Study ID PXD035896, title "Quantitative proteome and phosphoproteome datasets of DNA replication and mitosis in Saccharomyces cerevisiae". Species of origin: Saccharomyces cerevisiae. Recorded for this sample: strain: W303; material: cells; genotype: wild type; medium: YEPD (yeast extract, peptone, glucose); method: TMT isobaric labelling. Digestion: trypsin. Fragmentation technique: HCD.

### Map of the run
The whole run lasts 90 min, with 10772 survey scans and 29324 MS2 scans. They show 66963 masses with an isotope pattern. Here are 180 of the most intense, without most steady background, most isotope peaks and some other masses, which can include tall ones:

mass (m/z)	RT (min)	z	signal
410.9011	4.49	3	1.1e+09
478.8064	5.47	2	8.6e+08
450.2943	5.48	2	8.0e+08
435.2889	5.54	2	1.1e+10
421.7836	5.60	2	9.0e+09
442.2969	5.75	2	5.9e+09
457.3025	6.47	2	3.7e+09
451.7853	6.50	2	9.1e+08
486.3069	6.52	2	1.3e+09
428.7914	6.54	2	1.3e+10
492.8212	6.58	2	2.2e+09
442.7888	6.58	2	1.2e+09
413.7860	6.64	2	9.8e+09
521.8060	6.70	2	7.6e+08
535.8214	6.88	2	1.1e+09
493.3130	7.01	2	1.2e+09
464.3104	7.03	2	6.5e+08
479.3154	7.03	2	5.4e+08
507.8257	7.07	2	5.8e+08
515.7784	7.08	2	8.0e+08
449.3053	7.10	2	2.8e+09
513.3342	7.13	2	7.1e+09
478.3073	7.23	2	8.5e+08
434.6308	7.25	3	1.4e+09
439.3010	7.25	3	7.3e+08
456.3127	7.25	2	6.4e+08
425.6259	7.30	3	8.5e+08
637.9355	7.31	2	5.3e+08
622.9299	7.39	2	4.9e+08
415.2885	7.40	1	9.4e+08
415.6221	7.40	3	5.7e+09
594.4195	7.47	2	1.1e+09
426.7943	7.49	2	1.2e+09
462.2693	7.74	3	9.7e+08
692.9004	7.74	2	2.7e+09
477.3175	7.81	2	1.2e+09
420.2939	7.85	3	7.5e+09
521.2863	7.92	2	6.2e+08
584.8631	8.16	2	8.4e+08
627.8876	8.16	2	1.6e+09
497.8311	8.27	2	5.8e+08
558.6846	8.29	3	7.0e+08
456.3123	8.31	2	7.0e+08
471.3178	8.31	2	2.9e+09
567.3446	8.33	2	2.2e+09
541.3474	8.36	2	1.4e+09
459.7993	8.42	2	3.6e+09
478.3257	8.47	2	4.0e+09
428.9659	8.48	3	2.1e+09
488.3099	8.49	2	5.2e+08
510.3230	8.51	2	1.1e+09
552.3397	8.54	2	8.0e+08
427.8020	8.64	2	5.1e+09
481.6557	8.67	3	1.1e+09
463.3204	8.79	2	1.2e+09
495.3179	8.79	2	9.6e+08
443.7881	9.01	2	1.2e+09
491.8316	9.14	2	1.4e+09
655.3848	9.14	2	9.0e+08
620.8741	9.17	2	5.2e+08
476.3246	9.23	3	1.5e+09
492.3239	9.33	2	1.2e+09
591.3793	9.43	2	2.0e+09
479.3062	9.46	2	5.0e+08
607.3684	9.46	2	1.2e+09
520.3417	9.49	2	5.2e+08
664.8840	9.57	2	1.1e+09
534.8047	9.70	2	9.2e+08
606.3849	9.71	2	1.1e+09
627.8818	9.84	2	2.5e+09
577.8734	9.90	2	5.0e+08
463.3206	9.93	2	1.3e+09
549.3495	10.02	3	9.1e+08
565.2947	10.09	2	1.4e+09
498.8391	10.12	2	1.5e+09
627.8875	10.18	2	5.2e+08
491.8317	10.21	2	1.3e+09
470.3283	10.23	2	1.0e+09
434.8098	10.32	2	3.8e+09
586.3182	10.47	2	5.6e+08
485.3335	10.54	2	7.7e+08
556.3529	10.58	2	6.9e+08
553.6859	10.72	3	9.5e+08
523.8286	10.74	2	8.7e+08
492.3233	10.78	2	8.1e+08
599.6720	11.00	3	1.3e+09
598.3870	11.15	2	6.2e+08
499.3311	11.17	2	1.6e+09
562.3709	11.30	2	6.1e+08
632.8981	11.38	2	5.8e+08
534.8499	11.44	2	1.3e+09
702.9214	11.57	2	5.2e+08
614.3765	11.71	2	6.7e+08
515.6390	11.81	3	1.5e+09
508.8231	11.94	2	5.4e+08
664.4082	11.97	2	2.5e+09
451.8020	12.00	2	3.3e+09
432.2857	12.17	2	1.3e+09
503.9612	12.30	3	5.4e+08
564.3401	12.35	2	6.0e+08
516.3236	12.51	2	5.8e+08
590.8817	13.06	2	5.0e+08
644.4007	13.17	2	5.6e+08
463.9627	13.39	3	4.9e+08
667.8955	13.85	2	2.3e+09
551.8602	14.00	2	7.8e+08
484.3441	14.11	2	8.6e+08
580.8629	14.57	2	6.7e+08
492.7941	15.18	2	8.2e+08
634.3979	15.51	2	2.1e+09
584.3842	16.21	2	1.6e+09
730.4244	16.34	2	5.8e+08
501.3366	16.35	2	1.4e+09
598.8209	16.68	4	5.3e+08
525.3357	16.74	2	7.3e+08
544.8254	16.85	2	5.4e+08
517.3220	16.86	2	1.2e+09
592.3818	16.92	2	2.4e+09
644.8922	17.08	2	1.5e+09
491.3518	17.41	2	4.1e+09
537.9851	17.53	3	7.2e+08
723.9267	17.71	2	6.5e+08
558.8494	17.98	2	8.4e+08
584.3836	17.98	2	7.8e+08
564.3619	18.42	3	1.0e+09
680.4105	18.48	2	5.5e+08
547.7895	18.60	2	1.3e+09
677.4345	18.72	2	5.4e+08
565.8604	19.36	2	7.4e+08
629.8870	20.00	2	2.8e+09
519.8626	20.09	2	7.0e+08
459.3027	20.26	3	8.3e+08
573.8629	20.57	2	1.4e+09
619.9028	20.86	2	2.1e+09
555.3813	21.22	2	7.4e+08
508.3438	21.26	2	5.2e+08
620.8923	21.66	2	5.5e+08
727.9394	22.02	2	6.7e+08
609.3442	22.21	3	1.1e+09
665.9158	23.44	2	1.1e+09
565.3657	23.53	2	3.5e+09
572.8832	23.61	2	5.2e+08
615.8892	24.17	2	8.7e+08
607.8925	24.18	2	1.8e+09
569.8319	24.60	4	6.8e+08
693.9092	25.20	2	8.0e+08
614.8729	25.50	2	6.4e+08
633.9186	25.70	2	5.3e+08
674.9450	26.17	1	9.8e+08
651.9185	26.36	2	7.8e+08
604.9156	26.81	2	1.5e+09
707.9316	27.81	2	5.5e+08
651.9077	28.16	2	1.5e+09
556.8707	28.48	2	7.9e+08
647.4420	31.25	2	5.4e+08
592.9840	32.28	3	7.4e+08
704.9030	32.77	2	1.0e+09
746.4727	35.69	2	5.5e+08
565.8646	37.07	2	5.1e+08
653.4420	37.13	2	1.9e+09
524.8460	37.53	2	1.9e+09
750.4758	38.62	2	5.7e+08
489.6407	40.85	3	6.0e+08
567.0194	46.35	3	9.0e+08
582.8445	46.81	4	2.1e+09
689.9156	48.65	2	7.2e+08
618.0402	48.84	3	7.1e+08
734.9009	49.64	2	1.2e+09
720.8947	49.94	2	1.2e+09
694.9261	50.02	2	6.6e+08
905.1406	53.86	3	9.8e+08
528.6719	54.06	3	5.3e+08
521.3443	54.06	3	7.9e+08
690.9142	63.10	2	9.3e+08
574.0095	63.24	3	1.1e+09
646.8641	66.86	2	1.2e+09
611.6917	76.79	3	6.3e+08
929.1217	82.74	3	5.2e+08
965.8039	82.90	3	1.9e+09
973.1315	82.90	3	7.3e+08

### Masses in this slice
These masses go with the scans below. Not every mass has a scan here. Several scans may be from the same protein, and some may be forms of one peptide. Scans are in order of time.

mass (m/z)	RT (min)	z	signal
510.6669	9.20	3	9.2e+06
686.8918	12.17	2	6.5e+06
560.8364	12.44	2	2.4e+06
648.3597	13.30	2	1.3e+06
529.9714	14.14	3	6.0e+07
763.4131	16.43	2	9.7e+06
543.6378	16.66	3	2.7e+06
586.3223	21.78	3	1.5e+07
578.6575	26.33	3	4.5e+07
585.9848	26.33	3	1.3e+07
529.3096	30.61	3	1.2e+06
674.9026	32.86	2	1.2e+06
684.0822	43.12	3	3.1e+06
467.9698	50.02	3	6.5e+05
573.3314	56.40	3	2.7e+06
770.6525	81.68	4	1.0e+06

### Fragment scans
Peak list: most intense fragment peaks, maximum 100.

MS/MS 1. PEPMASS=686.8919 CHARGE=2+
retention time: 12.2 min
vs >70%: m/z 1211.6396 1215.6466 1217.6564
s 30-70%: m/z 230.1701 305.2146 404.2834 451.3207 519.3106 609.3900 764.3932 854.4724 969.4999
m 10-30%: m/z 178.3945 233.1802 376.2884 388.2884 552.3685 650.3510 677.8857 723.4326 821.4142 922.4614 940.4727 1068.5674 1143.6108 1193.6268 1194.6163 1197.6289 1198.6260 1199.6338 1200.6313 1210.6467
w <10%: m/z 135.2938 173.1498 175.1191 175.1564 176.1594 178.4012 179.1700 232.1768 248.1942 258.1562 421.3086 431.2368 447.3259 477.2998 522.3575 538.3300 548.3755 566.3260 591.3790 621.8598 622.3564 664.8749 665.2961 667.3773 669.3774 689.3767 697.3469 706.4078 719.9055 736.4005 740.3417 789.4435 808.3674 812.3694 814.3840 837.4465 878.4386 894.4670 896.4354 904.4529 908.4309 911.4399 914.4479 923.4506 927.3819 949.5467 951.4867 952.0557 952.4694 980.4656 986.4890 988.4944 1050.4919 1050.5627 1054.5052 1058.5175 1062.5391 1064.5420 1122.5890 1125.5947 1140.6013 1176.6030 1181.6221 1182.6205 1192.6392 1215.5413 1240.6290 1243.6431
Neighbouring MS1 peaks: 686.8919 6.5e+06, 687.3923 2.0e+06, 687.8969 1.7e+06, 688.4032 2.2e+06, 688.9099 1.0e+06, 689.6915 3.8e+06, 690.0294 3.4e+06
Likeliest peptide: (tmtpro)-VDMNGTK(tmtpro) [high]
Source protein: V-type proton ATPase catalytic subunit A (VMA1, P17255)
What each peak is: intact tag 305.2146; a1 376.2884; b1 404.2834; y1 451.3207; b2 519.3106; y2 552.3685; y3-H2O 591.3790; y3 609.3900; a3 622.3564; b3 650.3510; parent-H2O++ 677.8857; y4-NH3 706.4078; y4 723.4326; a4 736.4005; b4 764.3932; b5 821.4142; y5-NH3 837.4465; y5 854.4724; a6 894.4670; b6-H2O 904.4529; b6 922.4614; y6-H2O 951.4867; y6-NH3 952.4694; y6 969.4999

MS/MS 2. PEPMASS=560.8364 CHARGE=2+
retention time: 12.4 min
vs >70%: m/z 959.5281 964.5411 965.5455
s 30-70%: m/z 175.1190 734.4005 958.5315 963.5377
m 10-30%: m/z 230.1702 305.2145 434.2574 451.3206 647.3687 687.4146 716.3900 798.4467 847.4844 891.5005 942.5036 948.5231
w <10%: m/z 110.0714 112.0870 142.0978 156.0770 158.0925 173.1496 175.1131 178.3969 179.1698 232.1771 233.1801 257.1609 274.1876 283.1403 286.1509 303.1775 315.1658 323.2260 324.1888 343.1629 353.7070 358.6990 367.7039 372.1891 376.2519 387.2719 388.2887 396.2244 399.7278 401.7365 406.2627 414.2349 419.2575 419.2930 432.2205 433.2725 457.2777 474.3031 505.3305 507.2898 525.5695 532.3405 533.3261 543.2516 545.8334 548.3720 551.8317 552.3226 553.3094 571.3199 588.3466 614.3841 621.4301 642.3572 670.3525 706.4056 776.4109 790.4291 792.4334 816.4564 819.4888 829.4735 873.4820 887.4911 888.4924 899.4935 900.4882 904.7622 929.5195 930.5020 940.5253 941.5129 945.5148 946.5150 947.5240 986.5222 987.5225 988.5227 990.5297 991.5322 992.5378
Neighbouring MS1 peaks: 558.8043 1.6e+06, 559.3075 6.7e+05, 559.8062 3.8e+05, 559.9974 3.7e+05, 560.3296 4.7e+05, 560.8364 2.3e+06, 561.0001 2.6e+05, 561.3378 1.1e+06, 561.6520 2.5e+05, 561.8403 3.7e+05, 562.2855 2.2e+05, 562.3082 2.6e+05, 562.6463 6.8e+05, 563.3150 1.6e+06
Likeliest peptide: (tmtpro)-EVNSLVR [high]
Source protein: Vacuolar protein-sorting-associated protein 24 (VPS24, P36095)
What each peak is: R-NH3 immonium 112.0870; y1-NH3 158.0925; y1 175.1190; y2-NH3 257.1609; y2 274.1876; intact tag 305.2145; internal NSL 315.1658; y3 387.2719; a1 406.2627; internal VNSL 414.2349; b1 434.2574; y4-NH3 457.2777; y4 474.3031; a2 505.3305; b2 533.3261; parent-H2O++ 551.8317; parent-NH3++ 552.3226; y5-NH3 571.3199; y5 588.3466; b3 647.3687; y6 687.4146; a4 706.4056; b4-H2O 716.3900; b4 734.4005; a5 819.4888; b5-H2O 829.4735; b5 847.4844; b6-NH3 929.5195

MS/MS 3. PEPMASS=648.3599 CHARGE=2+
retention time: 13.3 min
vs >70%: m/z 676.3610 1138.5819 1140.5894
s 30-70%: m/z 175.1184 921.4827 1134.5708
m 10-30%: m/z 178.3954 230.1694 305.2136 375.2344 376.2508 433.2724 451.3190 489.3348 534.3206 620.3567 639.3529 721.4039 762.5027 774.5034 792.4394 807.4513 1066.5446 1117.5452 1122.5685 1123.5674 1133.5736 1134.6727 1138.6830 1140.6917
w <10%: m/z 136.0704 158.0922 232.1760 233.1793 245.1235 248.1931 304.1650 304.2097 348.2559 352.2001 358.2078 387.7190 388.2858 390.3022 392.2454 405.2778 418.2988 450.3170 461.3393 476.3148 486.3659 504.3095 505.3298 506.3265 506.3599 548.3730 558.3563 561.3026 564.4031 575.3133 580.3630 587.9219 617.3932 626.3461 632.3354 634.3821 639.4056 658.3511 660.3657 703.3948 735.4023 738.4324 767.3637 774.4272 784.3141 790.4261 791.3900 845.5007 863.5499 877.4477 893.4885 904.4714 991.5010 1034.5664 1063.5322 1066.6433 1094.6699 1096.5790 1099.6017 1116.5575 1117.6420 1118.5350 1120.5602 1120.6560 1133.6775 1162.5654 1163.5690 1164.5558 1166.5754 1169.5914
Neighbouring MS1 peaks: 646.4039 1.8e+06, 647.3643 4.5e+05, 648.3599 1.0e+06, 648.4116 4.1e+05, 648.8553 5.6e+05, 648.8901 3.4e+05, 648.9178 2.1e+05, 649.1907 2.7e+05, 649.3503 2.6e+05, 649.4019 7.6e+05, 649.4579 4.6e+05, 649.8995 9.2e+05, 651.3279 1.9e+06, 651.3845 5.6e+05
Likeliest peptide: (tmtpro)-SLDTAELSR [high]
Source protein: CDC25-like phosphatase YCH1 (YCH1, P42937)
What each peak is: y1-NH3 158.0922; y1 175.1184; y2-NH3 245.1235; intact tag 305.2136; y3-NH3 358.2078; y3 375.2344; b1 392.2454; b2 505.3298; y5 575.3133; b3 620.3567; parent-H2O++ 639.3529; y6-H2O 658.3511; y6 676.3610; b4-H2O 703.3948; b4 721.4039; b5-H2O 774.4272; y7 791.3900; b5 792.4394; a6 893.4885; y8 904.4714; b6 921.4827; b7 1034.5664

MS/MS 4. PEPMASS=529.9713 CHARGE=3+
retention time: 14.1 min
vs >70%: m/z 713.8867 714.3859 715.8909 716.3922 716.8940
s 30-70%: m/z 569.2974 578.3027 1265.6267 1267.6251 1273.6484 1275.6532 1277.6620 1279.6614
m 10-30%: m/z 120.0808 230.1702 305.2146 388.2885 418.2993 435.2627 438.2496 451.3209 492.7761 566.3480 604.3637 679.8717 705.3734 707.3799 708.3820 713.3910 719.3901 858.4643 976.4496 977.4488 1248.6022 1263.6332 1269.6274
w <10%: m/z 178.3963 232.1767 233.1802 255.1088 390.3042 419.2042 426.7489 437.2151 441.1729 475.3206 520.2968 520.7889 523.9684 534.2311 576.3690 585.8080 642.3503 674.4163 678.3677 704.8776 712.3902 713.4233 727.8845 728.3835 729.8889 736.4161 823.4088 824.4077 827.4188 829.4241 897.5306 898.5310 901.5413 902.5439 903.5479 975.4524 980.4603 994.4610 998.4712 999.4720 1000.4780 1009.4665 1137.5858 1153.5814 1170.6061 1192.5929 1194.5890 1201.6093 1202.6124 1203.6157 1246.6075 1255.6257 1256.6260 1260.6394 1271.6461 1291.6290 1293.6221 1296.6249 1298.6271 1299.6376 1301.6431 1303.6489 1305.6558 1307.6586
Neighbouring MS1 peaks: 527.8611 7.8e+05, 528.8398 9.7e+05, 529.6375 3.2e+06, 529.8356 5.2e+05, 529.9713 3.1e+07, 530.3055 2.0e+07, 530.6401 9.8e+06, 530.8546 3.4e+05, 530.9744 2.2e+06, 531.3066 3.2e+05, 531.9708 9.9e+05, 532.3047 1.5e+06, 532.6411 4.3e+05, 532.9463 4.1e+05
Likeliest peptide: (tmtpro)-IGEDRFDK(tmtpro) [high]
Source protein: Stress protein DDR48 (DDR48, P18899)
What each peak is: F immonium 120.0808; intact tag 305.2146; a1 390.3042; b1 418.2993; y4-NH3++ 426.7489; y4++ 435.2627; b5++ 438.2496; y1 451.3209; b2 475.3206; y5++ 492.7761; parent-H2O+++ 523.9684; y2 566.3480; b7++ 569.2974; a3 576.3690; y7++ 585.8080; b3 604.3637; y3 713.4233; b4 719.3901; b5-NH3 858.4643; b7 1137.5858; y7-NH3 1153.5814; y7 1170.6061

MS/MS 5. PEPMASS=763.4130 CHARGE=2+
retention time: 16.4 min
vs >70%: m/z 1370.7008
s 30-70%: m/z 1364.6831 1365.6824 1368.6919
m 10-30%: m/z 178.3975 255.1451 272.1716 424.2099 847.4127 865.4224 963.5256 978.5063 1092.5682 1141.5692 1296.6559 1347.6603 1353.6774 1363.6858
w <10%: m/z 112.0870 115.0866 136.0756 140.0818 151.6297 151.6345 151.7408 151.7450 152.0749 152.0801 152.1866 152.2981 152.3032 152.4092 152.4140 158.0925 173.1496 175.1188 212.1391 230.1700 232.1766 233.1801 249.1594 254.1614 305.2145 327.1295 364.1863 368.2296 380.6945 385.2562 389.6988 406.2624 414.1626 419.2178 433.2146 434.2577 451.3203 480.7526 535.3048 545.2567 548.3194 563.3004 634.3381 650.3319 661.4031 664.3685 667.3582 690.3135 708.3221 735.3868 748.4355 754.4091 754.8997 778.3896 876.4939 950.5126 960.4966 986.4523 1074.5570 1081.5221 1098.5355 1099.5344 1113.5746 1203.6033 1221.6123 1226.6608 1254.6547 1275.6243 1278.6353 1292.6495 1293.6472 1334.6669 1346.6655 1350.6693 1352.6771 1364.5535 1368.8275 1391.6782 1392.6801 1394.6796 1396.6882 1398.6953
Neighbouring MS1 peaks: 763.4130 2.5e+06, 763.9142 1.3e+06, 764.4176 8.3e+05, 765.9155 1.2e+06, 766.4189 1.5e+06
Likeliest peptide: (tmtpro)-EESQSIYIPR [high]
Source protein: V-type proton ATPase catalytic subunit A (VMA1, P17255)
What each peak is: R-NH3 immonium 112.0870; Y immonium 136.0756; y1-NH3 158.0925; y1 175.1188; y2-H2O 254.1614; y2-NH3 255.1451; y2 272.1716; intact tag 305.2145; internal SIY 364.1863; y3-NH3 368.2296; y3 385.2562; a1 406.2624; b1 434.2577; a2 535.3048; y4 548.3194; b2 563.3004; b3 650.3319; y5 661.4031; y6 748.4355; parent-H2O++ 754.4091; parent-NH3++ 754.8997; b4 778.3896; b5-H2O 847.4127; b5 865.4224; y7 876.4939; a6 950.5126; b6-H2O 960.4966; y8 963.5256; b6 978.5063; y9-H2O 1074.5570; y9 1092.5682; a7 1113.5746; b7 1141.5692; a8 1226.6608; b8 1254.6547

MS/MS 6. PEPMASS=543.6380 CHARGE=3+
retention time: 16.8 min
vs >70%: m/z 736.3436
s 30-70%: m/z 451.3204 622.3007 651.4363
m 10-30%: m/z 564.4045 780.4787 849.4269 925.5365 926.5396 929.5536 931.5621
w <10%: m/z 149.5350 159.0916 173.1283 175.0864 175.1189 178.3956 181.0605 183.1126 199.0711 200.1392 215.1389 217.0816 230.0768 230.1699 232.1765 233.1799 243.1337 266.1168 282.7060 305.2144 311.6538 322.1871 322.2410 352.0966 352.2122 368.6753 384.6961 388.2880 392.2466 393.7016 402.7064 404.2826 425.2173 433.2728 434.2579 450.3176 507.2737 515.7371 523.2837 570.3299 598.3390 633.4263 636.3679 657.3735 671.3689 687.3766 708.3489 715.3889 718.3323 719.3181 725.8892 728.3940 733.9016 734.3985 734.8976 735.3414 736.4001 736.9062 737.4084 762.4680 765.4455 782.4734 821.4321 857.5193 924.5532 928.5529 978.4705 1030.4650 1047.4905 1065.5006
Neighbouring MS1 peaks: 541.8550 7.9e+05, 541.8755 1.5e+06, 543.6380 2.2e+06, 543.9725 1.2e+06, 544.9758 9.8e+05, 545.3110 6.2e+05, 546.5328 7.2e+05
Likeliest peptide: (tmtpro)-SDDNIESIK(tmtpro) [high]
Source protein: Uridylate kinase (URA6, P15700)
What each peak is: internal ES-H2O 199.0711; internal IE-CO 215.1389; internal ES 217.0816; internal DN 230.0768; internal IE 243.1337; y2++ 282.7060; intact tag 305.2144; b1 392.2466; y1 451.3204; b2 507.2737; y2 564.4045; b3 622.3007; y3-H2O 633.4263; y3 651.4363; a4 708.3489; b4-H2O 718.3323; b4-NH3 719.3181; b4 736.3436; y4-H2O 762.4680; y4 780.4787; a5 821.4321; b5 849.4269; b6 978.4705; b7-H2O 1047.4905; b7 1065.5006

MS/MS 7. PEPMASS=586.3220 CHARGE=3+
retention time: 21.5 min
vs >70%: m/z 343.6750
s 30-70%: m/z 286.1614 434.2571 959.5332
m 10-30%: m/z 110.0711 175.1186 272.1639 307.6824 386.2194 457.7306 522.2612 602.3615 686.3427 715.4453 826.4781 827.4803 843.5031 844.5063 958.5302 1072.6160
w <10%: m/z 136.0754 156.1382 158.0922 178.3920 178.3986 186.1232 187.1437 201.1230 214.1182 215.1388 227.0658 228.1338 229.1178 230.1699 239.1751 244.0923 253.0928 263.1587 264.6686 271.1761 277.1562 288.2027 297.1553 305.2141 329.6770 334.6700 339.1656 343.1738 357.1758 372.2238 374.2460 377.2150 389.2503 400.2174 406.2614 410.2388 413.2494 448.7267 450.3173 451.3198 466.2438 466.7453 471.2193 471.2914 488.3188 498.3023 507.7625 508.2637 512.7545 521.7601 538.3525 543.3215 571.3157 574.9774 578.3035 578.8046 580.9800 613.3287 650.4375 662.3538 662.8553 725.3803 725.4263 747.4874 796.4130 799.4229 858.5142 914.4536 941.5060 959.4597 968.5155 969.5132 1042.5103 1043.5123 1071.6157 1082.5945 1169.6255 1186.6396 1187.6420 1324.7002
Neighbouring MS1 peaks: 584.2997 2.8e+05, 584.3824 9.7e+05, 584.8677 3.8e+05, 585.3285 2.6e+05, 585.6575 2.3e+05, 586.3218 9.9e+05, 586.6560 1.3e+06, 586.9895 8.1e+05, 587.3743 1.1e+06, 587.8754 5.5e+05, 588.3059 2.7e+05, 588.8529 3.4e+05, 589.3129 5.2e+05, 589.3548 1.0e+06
Likeliest peptide: (tmtpro)-EHDIDQLNVTLR [high]
Source protein: RNA polymerase II-associated protein 1 (PAF1, P38351)
What each peak is: H immonium 110.0711; y1-NH3 158.0922; y1 175.1186; y3-H2O++ 186.1232; internal TL-CO 187.1437; internal VT 201.1230; internal NV 214.1182; internal TL 215.1388; internal LN 228.1338; internal DI 229.1178; internal DQ 244.0923; internal HD 253.0928; y2-NH3 271.1761; b2-H2O++ 277.1562; b2++ 286.1614; y2 288.2027; intact tag 305.2141; b3-H2O++ 334.6700; b3++ 343.6750; internal IDQ 357.1758; y3-NH3 372.2238; y3 389.2503; b4++ 400.2174; a1 406.2614; y7-H2O++ 413.2494; b1 434.2571; b5-H2O++ 448.7267; b5++ 457.7306; internal DQLN 471.2193; y4-NH3 471.2914; y4 488.3188; b6-H2O++ 512.7545; b6++ 521.7601; b6++ isotope 522.2612; a2 543.3215; b2 571.3157; b7++ 578.3035; b7++ isotope 578.8046; y5 602.3615; y11++ 662.3538; b3 686.3427; y6 715.4453; b4 799.4229; y7-NH3 826.4781; y7 843.5031; b5 914.4536; y8-NH3 941.5060; y8 958.5302; b6 1042.5103; b6 isotope 1043.5123; y9 1071.6157; y10-NH3 1169.6255; y10 1186.6396

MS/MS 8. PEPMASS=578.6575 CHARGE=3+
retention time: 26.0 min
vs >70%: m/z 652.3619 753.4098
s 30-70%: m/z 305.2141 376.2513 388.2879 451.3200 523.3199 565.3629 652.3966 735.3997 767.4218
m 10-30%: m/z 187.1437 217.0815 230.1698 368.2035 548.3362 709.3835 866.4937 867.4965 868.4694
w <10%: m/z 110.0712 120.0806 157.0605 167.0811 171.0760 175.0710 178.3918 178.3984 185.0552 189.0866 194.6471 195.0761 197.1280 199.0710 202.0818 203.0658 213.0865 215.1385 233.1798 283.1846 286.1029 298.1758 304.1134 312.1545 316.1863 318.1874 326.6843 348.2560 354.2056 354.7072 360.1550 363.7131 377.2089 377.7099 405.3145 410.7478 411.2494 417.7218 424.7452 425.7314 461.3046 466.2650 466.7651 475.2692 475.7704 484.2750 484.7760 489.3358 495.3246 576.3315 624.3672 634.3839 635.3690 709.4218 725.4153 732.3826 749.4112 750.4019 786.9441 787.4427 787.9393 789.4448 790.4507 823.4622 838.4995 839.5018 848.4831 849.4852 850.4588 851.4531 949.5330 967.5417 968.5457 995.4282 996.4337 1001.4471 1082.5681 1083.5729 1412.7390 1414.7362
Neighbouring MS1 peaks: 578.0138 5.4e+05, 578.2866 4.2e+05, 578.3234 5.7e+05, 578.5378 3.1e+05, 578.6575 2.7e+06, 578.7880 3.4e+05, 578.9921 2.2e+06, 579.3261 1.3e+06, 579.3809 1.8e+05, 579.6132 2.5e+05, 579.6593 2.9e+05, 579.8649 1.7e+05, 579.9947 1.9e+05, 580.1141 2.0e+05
Likeliest peptide: (tmtpro)-AFETLTDSNK(tmtpro) [high]
Source protein: Zuotin (ZUO1, P32527)
What each peak is: F immonium 120.0806; internal DS-CO 175.0710; internal DS-H2O 185.0552; internal TL-CO 187.1437; internal TD-CO 189.0866; internal TL-H2O 197.1280; internal TD-H2O 199.0710; internal SN 202.0818; internal DS 203.0658; internal TL 215.1385; internal TD 217.0815; y2++ 283.1846; internal TDS-H2O 286.1029; internal TLT-H2O 298.1758; internal TDS 304.1134; intact tag 305.2141; internal TLT 316.1863; y3-NH3++ 318.1874; a1 348.2560; b1 376.2513; y5-H2O++ 425.7314; y1 451.3200; a2 495.3246; b2 523.3199; y2-NH3 548.3362; y2 565.3629; a3 624.3672; y3-H2O 634.3839; y3-NH3 635.3690; b3 652.3619; y3 652.3966; a4 725.4153; b4-H2O 735.3997; y4-H2O 749.4112; y4-NH3 750.4019; b4 753.4098; y4 767.4218; a5 838.4995; b5-H2O 848.4831; b5-H2O isotope 849.4852; y5-H2O 850.4588; b5 866.4937; y5 868.4694; b6-H2O 949.5330; b6 967.5417; b7 1082.5681; b7 isotope 1083.5729

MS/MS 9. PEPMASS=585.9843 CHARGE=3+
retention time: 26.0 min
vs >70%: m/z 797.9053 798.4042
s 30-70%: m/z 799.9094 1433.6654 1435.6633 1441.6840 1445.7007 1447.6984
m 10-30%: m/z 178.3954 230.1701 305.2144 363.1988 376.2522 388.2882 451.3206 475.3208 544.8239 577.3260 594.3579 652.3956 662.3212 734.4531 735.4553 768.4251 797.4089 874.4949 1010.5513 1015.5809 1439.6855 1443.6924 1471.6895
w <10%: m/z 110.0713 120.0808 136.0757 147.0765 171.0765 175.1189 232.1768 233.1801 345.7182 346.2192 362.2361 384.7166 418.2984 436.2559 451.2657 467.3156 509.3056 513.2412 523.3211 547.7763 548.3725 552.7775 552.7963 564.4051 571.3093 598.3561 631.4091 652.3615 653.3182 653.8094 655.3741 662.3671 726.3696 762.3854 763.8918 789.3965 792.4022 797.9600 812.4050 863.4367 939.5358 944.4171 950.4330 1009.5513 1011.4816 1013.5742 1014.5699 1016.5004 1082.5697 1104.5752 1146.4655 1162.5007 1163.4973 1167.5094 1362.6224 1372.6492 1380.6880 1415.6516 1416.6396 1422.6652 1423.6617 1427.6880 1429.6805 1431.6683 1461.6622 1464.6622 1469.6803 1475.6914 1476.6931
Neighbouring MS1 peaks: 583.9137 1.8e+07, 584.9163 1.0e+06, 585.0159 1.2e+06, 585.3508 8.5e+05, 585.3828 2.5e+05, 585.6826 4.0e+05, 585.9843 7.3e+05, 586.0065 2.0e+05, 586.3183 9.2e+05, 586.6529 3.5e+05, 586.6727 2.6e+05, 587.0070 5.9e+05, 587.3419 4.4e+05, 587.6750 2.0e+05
Likeliest peptide: (tmtpro)-AFETLTDSNK(tmtpro) plus a sodium ion in place of a proton (+21.982 Da), site not determined [low]
Source protein: Zuotin (ZUO1, P32527), if the peptide is right
What each peak is: F immonium 120.0808; intact tag 305.2144; b1 376.2522; y1 451.3206; b2 523.3211; y7++ 552.7963; b3 652.3615; y3 652.3956; y7 1104.5752; y9 1380.6880

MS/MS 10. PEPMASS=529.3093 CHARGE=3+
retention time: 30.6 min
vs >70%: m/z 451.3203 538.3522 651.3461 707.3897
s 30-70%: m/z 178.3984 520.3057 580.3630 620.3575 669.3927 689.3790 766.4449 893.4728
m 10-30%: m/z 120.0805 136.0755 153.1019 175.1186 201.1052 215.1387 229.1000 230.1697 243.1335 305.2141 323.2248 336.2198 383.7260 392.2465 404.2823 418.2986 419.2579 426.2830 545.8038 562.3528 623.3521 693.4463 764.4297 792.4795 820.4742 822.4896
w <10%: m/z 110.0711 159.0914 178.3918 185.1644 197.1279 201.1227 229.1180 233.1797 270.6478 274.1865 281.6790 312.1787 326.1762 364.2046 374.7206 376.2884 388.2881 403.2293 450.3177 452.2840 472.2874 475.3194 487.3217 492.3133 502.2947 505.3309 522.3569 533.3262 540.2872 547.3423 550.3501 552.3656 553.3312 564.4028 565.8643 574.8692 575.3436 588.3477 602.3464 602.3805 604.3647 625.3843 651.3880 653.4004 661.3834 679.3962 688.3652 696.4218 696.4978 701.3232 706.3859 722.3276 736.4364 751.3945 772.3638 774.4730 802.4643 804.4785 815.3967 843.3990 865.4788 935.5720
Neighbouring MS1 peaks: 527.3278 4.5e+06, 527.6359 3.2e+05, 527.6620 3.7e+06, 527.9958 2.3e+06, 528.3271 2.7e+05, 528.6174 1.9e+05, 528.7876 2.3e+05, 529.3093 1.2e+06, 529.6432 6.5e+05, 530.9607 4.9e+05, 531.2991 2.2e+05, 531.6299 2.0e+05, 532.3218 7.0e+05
Likeliest peptide: (tmtpro)-NTMIELEK(tmtpro) [high]
Source protein: Vacuolar protein-sorting-associated protein 24 (VPS24, P36095)
What each peak is: y2-H2O++ 281.6790; intact tag 305.2141; b1 419.2579; y1 451.3203; a2 492.3133; b2-H2O 502.2947; b2 520.3057; y2-H2O 562.3528; y2 580.3630; a3 623.3521; b3 651.3461; y3 693.4463; a4 736.4364; b4 764.4297; y4-H2O 804.4785; y4 822.4896; a5 865.4788; b5 893.4728; y5 935.5720

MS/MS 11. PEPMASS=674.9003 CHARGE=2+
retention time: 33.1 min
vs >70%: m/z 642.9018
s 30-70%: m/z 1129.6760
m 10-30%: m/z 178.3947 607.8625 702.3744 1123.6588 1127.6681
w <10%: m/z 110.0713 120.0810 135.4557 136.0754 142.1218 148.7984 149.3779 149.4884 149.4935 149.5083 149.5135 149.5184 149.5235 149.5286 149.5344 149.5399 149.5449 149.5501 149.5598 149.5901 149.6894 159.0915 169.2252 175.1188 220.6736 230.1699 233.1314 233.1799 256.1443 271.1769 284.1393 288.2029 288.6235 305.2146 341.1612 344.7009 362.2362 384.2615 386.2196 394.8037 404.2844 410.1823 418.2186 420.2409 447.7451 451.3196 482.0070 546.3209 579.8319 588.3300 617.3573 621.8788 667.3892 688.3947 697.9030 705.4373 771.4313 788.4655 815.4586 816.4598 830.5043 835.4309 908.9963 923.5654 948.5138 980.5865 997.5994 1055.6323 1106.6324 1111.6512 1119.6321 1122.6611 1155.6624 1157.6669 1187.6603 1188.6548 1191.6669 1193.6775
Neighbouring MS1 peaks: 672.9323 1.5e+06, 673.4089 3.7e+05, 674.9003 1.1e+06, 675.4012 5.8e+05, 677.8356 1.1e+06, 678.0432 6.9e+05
Likeliest peptide: (tmtpro)-GPSAAM(ox)LLLR [fairly high]
Source protein: CDC25-like phosphatase YCH1 (YCH1, P42937)
What each peak is: y1 175.1188; y2-NH3 271.1769; y2 288.2029; intact tag 305.2146; b1 362.2362; y3-NH3 384.2615; b3 546.3209; b4 617.3573; parent-CH4SO++ 642.9018; b5 688.3947; b6-CH4SO 771.4313; b6 835.4309; y9-CH4SO 923.5654; b7 948.5138; b8-CH4SO 997.5994

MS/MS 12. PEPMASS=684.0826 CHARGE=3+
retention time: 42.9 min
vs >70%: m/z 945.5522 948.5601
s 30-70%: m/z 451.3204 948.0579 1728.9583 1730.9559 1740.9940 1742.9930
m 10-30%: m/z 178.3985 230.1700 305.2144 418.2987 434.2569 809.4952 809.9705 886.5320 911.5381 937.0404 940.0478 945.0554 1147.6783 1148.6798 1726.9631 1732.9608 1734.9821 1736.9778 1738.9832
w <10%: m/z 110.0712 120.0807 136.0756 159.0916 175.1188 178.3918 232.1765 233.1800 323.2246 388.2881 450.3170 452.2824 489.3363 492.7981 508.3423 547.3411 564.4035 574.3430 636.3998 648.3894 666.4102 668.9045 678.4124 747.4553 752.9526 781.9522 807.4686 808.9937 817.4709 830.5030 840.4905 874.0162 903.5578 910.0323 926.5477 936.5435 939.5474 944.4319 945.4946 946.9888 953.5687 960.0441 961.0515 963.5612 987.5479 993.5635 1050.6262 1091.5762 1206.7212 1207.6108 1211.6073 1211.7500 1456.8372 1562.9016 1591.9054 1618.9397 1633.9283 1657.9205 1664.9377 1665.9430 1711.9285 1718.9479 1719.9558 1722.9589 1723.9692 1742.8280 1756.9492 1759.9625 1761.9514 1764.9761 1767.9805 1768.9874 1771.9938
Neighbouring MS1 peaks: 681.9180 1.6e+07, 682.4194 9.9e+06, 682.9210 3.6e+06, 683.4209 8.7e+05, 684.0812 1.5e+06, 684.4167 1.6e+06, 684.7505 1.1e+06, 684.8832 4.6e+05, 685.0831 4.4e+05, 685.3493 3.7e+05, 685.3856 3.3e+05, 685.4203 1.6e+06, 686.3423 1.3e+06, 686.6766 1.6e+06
Likeliest peptide: (tmtpro)-ELTVRPPLGFGQK(tmtpro) [fairly high]
Source protein: tRNA (uracil(54)-C(5))-methyltransferase (TRM2, A7A016)
What each peak is: F immonium 120.0807; intact tag 305.2144; b1 434.2569; y1 451.3204; b5++ 452.2824; b2 547.3411; y8++ 574.3430; y3 636.3998; b3 648.3894; parent-NH3+++ 678.4124; b4 747.4553; y12++ 808.9937; y5 840.4905; b5-NH3 886.5320; b5 903.5578; y6-NH3 936.5435; y6 953.5687; y7 1050.6262; y8 1147.6783

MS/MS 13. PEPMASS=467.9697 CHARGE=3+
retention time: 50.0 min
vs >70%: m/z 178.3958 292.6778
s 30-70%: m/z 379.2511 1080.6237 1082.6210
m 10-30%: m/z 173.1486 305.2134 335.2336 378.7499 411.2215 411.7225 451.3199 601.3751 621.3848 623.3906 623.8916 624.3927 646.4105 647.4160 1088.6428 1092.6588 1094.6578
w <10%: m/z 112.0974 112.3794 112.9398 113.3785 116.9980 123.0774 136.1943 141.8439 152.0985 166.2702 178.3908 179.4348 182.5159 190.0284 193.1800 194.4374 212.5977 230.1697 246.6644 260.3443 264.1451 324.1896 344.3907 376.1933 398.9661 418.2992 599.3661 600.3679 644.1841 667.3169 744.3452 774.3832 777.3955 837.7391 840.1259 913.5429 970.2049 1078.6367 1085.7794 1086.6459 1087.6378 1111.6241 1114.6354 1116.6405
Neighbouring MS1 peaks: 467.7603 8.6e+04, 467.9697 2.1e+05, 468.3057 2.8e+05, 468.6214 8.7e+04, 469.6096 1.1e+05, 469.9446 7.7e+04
Likeliest peptide: none found

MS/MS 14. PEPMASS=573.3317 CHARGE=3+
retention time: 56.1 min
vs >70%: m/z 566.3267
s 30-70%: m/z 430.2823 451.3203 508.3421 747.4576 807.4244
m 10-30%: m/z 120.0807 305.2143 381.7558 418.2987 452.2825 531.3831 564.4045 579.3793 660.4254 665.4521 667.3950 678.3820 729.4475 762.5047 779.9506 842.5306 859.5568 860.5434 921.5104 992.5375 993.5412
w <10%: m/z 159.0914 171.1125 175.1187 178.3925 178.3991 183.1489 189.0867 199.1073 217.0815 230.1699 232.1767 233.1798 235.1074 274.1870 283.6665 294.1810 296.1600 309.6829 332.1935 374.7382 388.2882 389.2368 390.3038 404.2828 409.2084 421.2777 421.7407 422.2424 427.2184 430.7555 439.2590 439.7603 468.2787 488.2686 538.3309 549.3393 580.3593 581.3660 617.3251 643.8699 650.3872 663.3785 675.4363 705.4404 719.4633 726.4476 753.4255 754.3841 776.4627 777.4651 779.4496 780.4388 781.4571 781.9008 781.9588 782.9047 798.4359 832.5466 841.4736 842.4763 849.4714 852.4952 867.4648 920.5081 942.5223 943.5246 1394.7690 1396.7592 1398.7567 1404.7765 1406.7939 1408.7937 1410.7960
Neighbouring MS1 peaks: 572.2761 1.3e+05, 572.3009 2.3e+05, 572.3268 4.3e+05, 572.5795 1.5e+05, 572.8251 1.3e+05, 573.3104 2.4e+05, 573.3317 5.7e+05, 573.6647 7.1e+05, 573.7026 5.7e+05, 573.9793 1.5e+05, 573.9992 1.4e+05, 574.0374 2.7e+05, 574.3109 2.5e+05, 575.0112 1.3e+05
Likeliest peptide: (tmtpro)-FNPLTDFAGK(tmtpro) [high]
Source protein: Protein SRN2 (SRN2, Q99176)
What each peak is: F immonium 120.0807; intact tag 305.2143; internal PLTD 427.2184; y1 451.3203; b1 452.2825; y2 508.3421; a2 538.3309; b2 566.3267; y3 579.3793; b3 663.3785; y4 726.4476; b4 776.4627; y5 841.4736; y6 942.5223; y6 isotope 943.5246; b6 992.5375

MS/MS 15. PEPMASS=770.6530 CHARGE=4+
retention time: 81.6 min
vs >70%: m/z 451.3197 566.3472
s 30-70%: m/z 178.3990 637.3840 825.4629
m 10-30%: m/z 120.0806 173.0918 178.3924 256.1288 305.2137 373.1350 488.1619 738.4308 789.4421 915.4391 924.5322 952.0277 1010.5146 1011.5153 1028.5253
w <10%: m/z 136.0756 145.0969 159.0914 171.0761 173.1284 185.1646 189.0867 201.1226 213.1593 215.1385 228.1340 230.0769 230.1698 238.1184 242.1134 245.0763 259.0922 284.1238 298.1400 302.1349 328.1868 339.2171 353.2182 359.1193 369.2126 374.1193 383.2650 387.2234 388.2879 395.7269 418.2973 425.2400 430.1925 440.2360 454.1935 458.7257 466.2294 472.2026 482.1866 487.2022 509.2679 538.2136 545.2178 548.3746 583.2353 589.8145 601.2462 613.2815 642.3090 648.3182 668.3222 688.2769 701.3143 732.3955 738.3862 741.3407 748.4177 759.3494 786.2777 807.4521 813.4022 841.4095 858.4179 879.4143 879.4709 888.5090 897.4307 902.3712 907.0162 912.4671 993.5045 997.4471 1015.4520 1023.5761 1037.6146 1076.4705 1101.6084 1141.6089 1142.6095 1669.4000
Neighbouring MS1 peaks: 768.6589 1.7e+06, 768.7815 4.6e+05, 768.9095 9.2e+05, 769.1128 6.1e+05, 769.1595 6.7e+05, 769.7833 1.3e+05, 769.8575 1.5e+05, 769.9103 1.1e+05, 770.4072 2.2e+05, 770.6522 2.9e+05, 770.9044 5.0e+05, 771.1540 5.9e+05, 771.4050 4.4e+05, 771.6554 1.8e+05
Likeliest peptide: ATTIDEQVGLIVDSLNDEELVSTADK(tmtpro) [high]
Source protein: Zuotin (ZUO1, P32527)
What each peak is: a2 145.0969; internal ST-H2O 171.0761; b2 173.0918; internal SL-CO 173.1284; internal IV-CO 185.1646; internal ST 189.0867; internal SL 201.1226; internal IV 213.1593; internal TI 215.1385; internal QV 228.1340; internal ND 230.0769; internal DE 245.0763; b3-H2O 256.1288; internal EE 259.0922; internal VDS-H2O 284.1238; internal VDS 302.1349; intact tag 305.2137; internal IVD 328.1868; internal NDE 359.1193; b4-H2O 369.2126; internal DEQ 373.1350; internal DEE 374.1193; internal VGLI 383.2650; b4 387.2234; internal DSLN 430.1925; y1 451.3197; internal DEQV 472.2026; internal DEEL 487.2022; internal NDEE 488.1619; y2 566.3472; b6-H2O 613.2815; y3 637.3840; y4 738.4308; b7-H2O 741.3407; b7 759.3494; y5-H2O 807.4521; y5 825.4629; b8 858.4179; b9-H2O 897.4307; b9 915.4391; y6 924.5322; b10-H2O 1010.5146; b10-H2O isotope 1011.5153; b10 1028.5253; y7 1037.6146; b11 1141.6089; b11 isotope 1142.6095

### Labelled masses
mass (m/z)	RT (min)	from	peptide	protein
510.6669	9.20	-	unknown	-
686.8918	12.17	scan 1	(tmtpro)-VDMNGTK(tmtpro)	VMA1
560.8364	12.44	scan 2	(tmtpro)-EVNSLVR	VPS24
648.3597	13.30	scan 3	(tmtpro)-SLDTAELSR	YCH1
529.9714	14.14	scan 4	(tmtpro)-IGEDRFDK(tmtpro)	DDR48
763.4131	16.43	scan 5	(tmtpro)-EESQSIYIPR	VMA1
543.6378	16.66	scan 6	(tmtpro)-SDDNIESIK(tmtpro)	URA6
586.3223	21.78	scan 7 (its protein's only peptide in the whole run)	(tmtpro)-EHDIDQLNVTLR	PAF1 (rests on one peptide)
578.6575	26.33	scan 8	(tmtpro)-AFETLTDSNK(tmtpro)	ZUO1
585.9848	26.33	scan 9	(tmtpro)-AFETLTDSNK(tmtpro), carrying a sodium ion in place of a proton (+21.982 Da) at an undetermined site (only a guess)	ZUO1, if the peptide is right
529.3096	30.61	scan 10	(tmtpro)-NTMIELEK(tmtpro)	VPS24
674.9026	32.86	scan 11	(tmtpro)-GPSAAM(ox)LLLR	YCH1
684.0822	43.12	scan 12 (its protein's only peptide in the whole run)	(tmtpro)-ELTVRPPLGFGQK(tmtpro)	TRM2 (rests on one peptide)
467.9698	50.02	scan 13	unknown	-
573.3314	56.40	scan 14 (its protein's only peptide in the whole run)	(tmtpro)-FNPLTDFAGK(tmtpro)	SRN2 (rests on one peptide)
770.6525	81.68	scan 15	ATTIDEQVGLIVDSLNDEELVSTADK(tmtpro)	ZUO1

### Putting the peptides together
- Scans 1 and 5: 2 peptides of V-type proton ATPase catalytic subunit A (VMA1, P17255). These scans cover residues 118-127 and 653-659 of its 1071 residues.
- Scans 2 and 10: 2 peptides of Vacuolar protein-sorting-associated protein 24 (VPS24, P36095). These scans cover residues 114-120 and 126-133 of its 224 residues.
- Scans 3 and 11: 2 peptides of CDC25-like phosphatase YCH1 (YCH1, P42937). These scans cover residues 97-115 of its 148 residues.
- Scans 8 and 15: 2 peptides of Zuotin (ZUO1, P32527). These scans cover residues 151-160 and 374-399 of its 433 residues. Scan 9 may belong here too.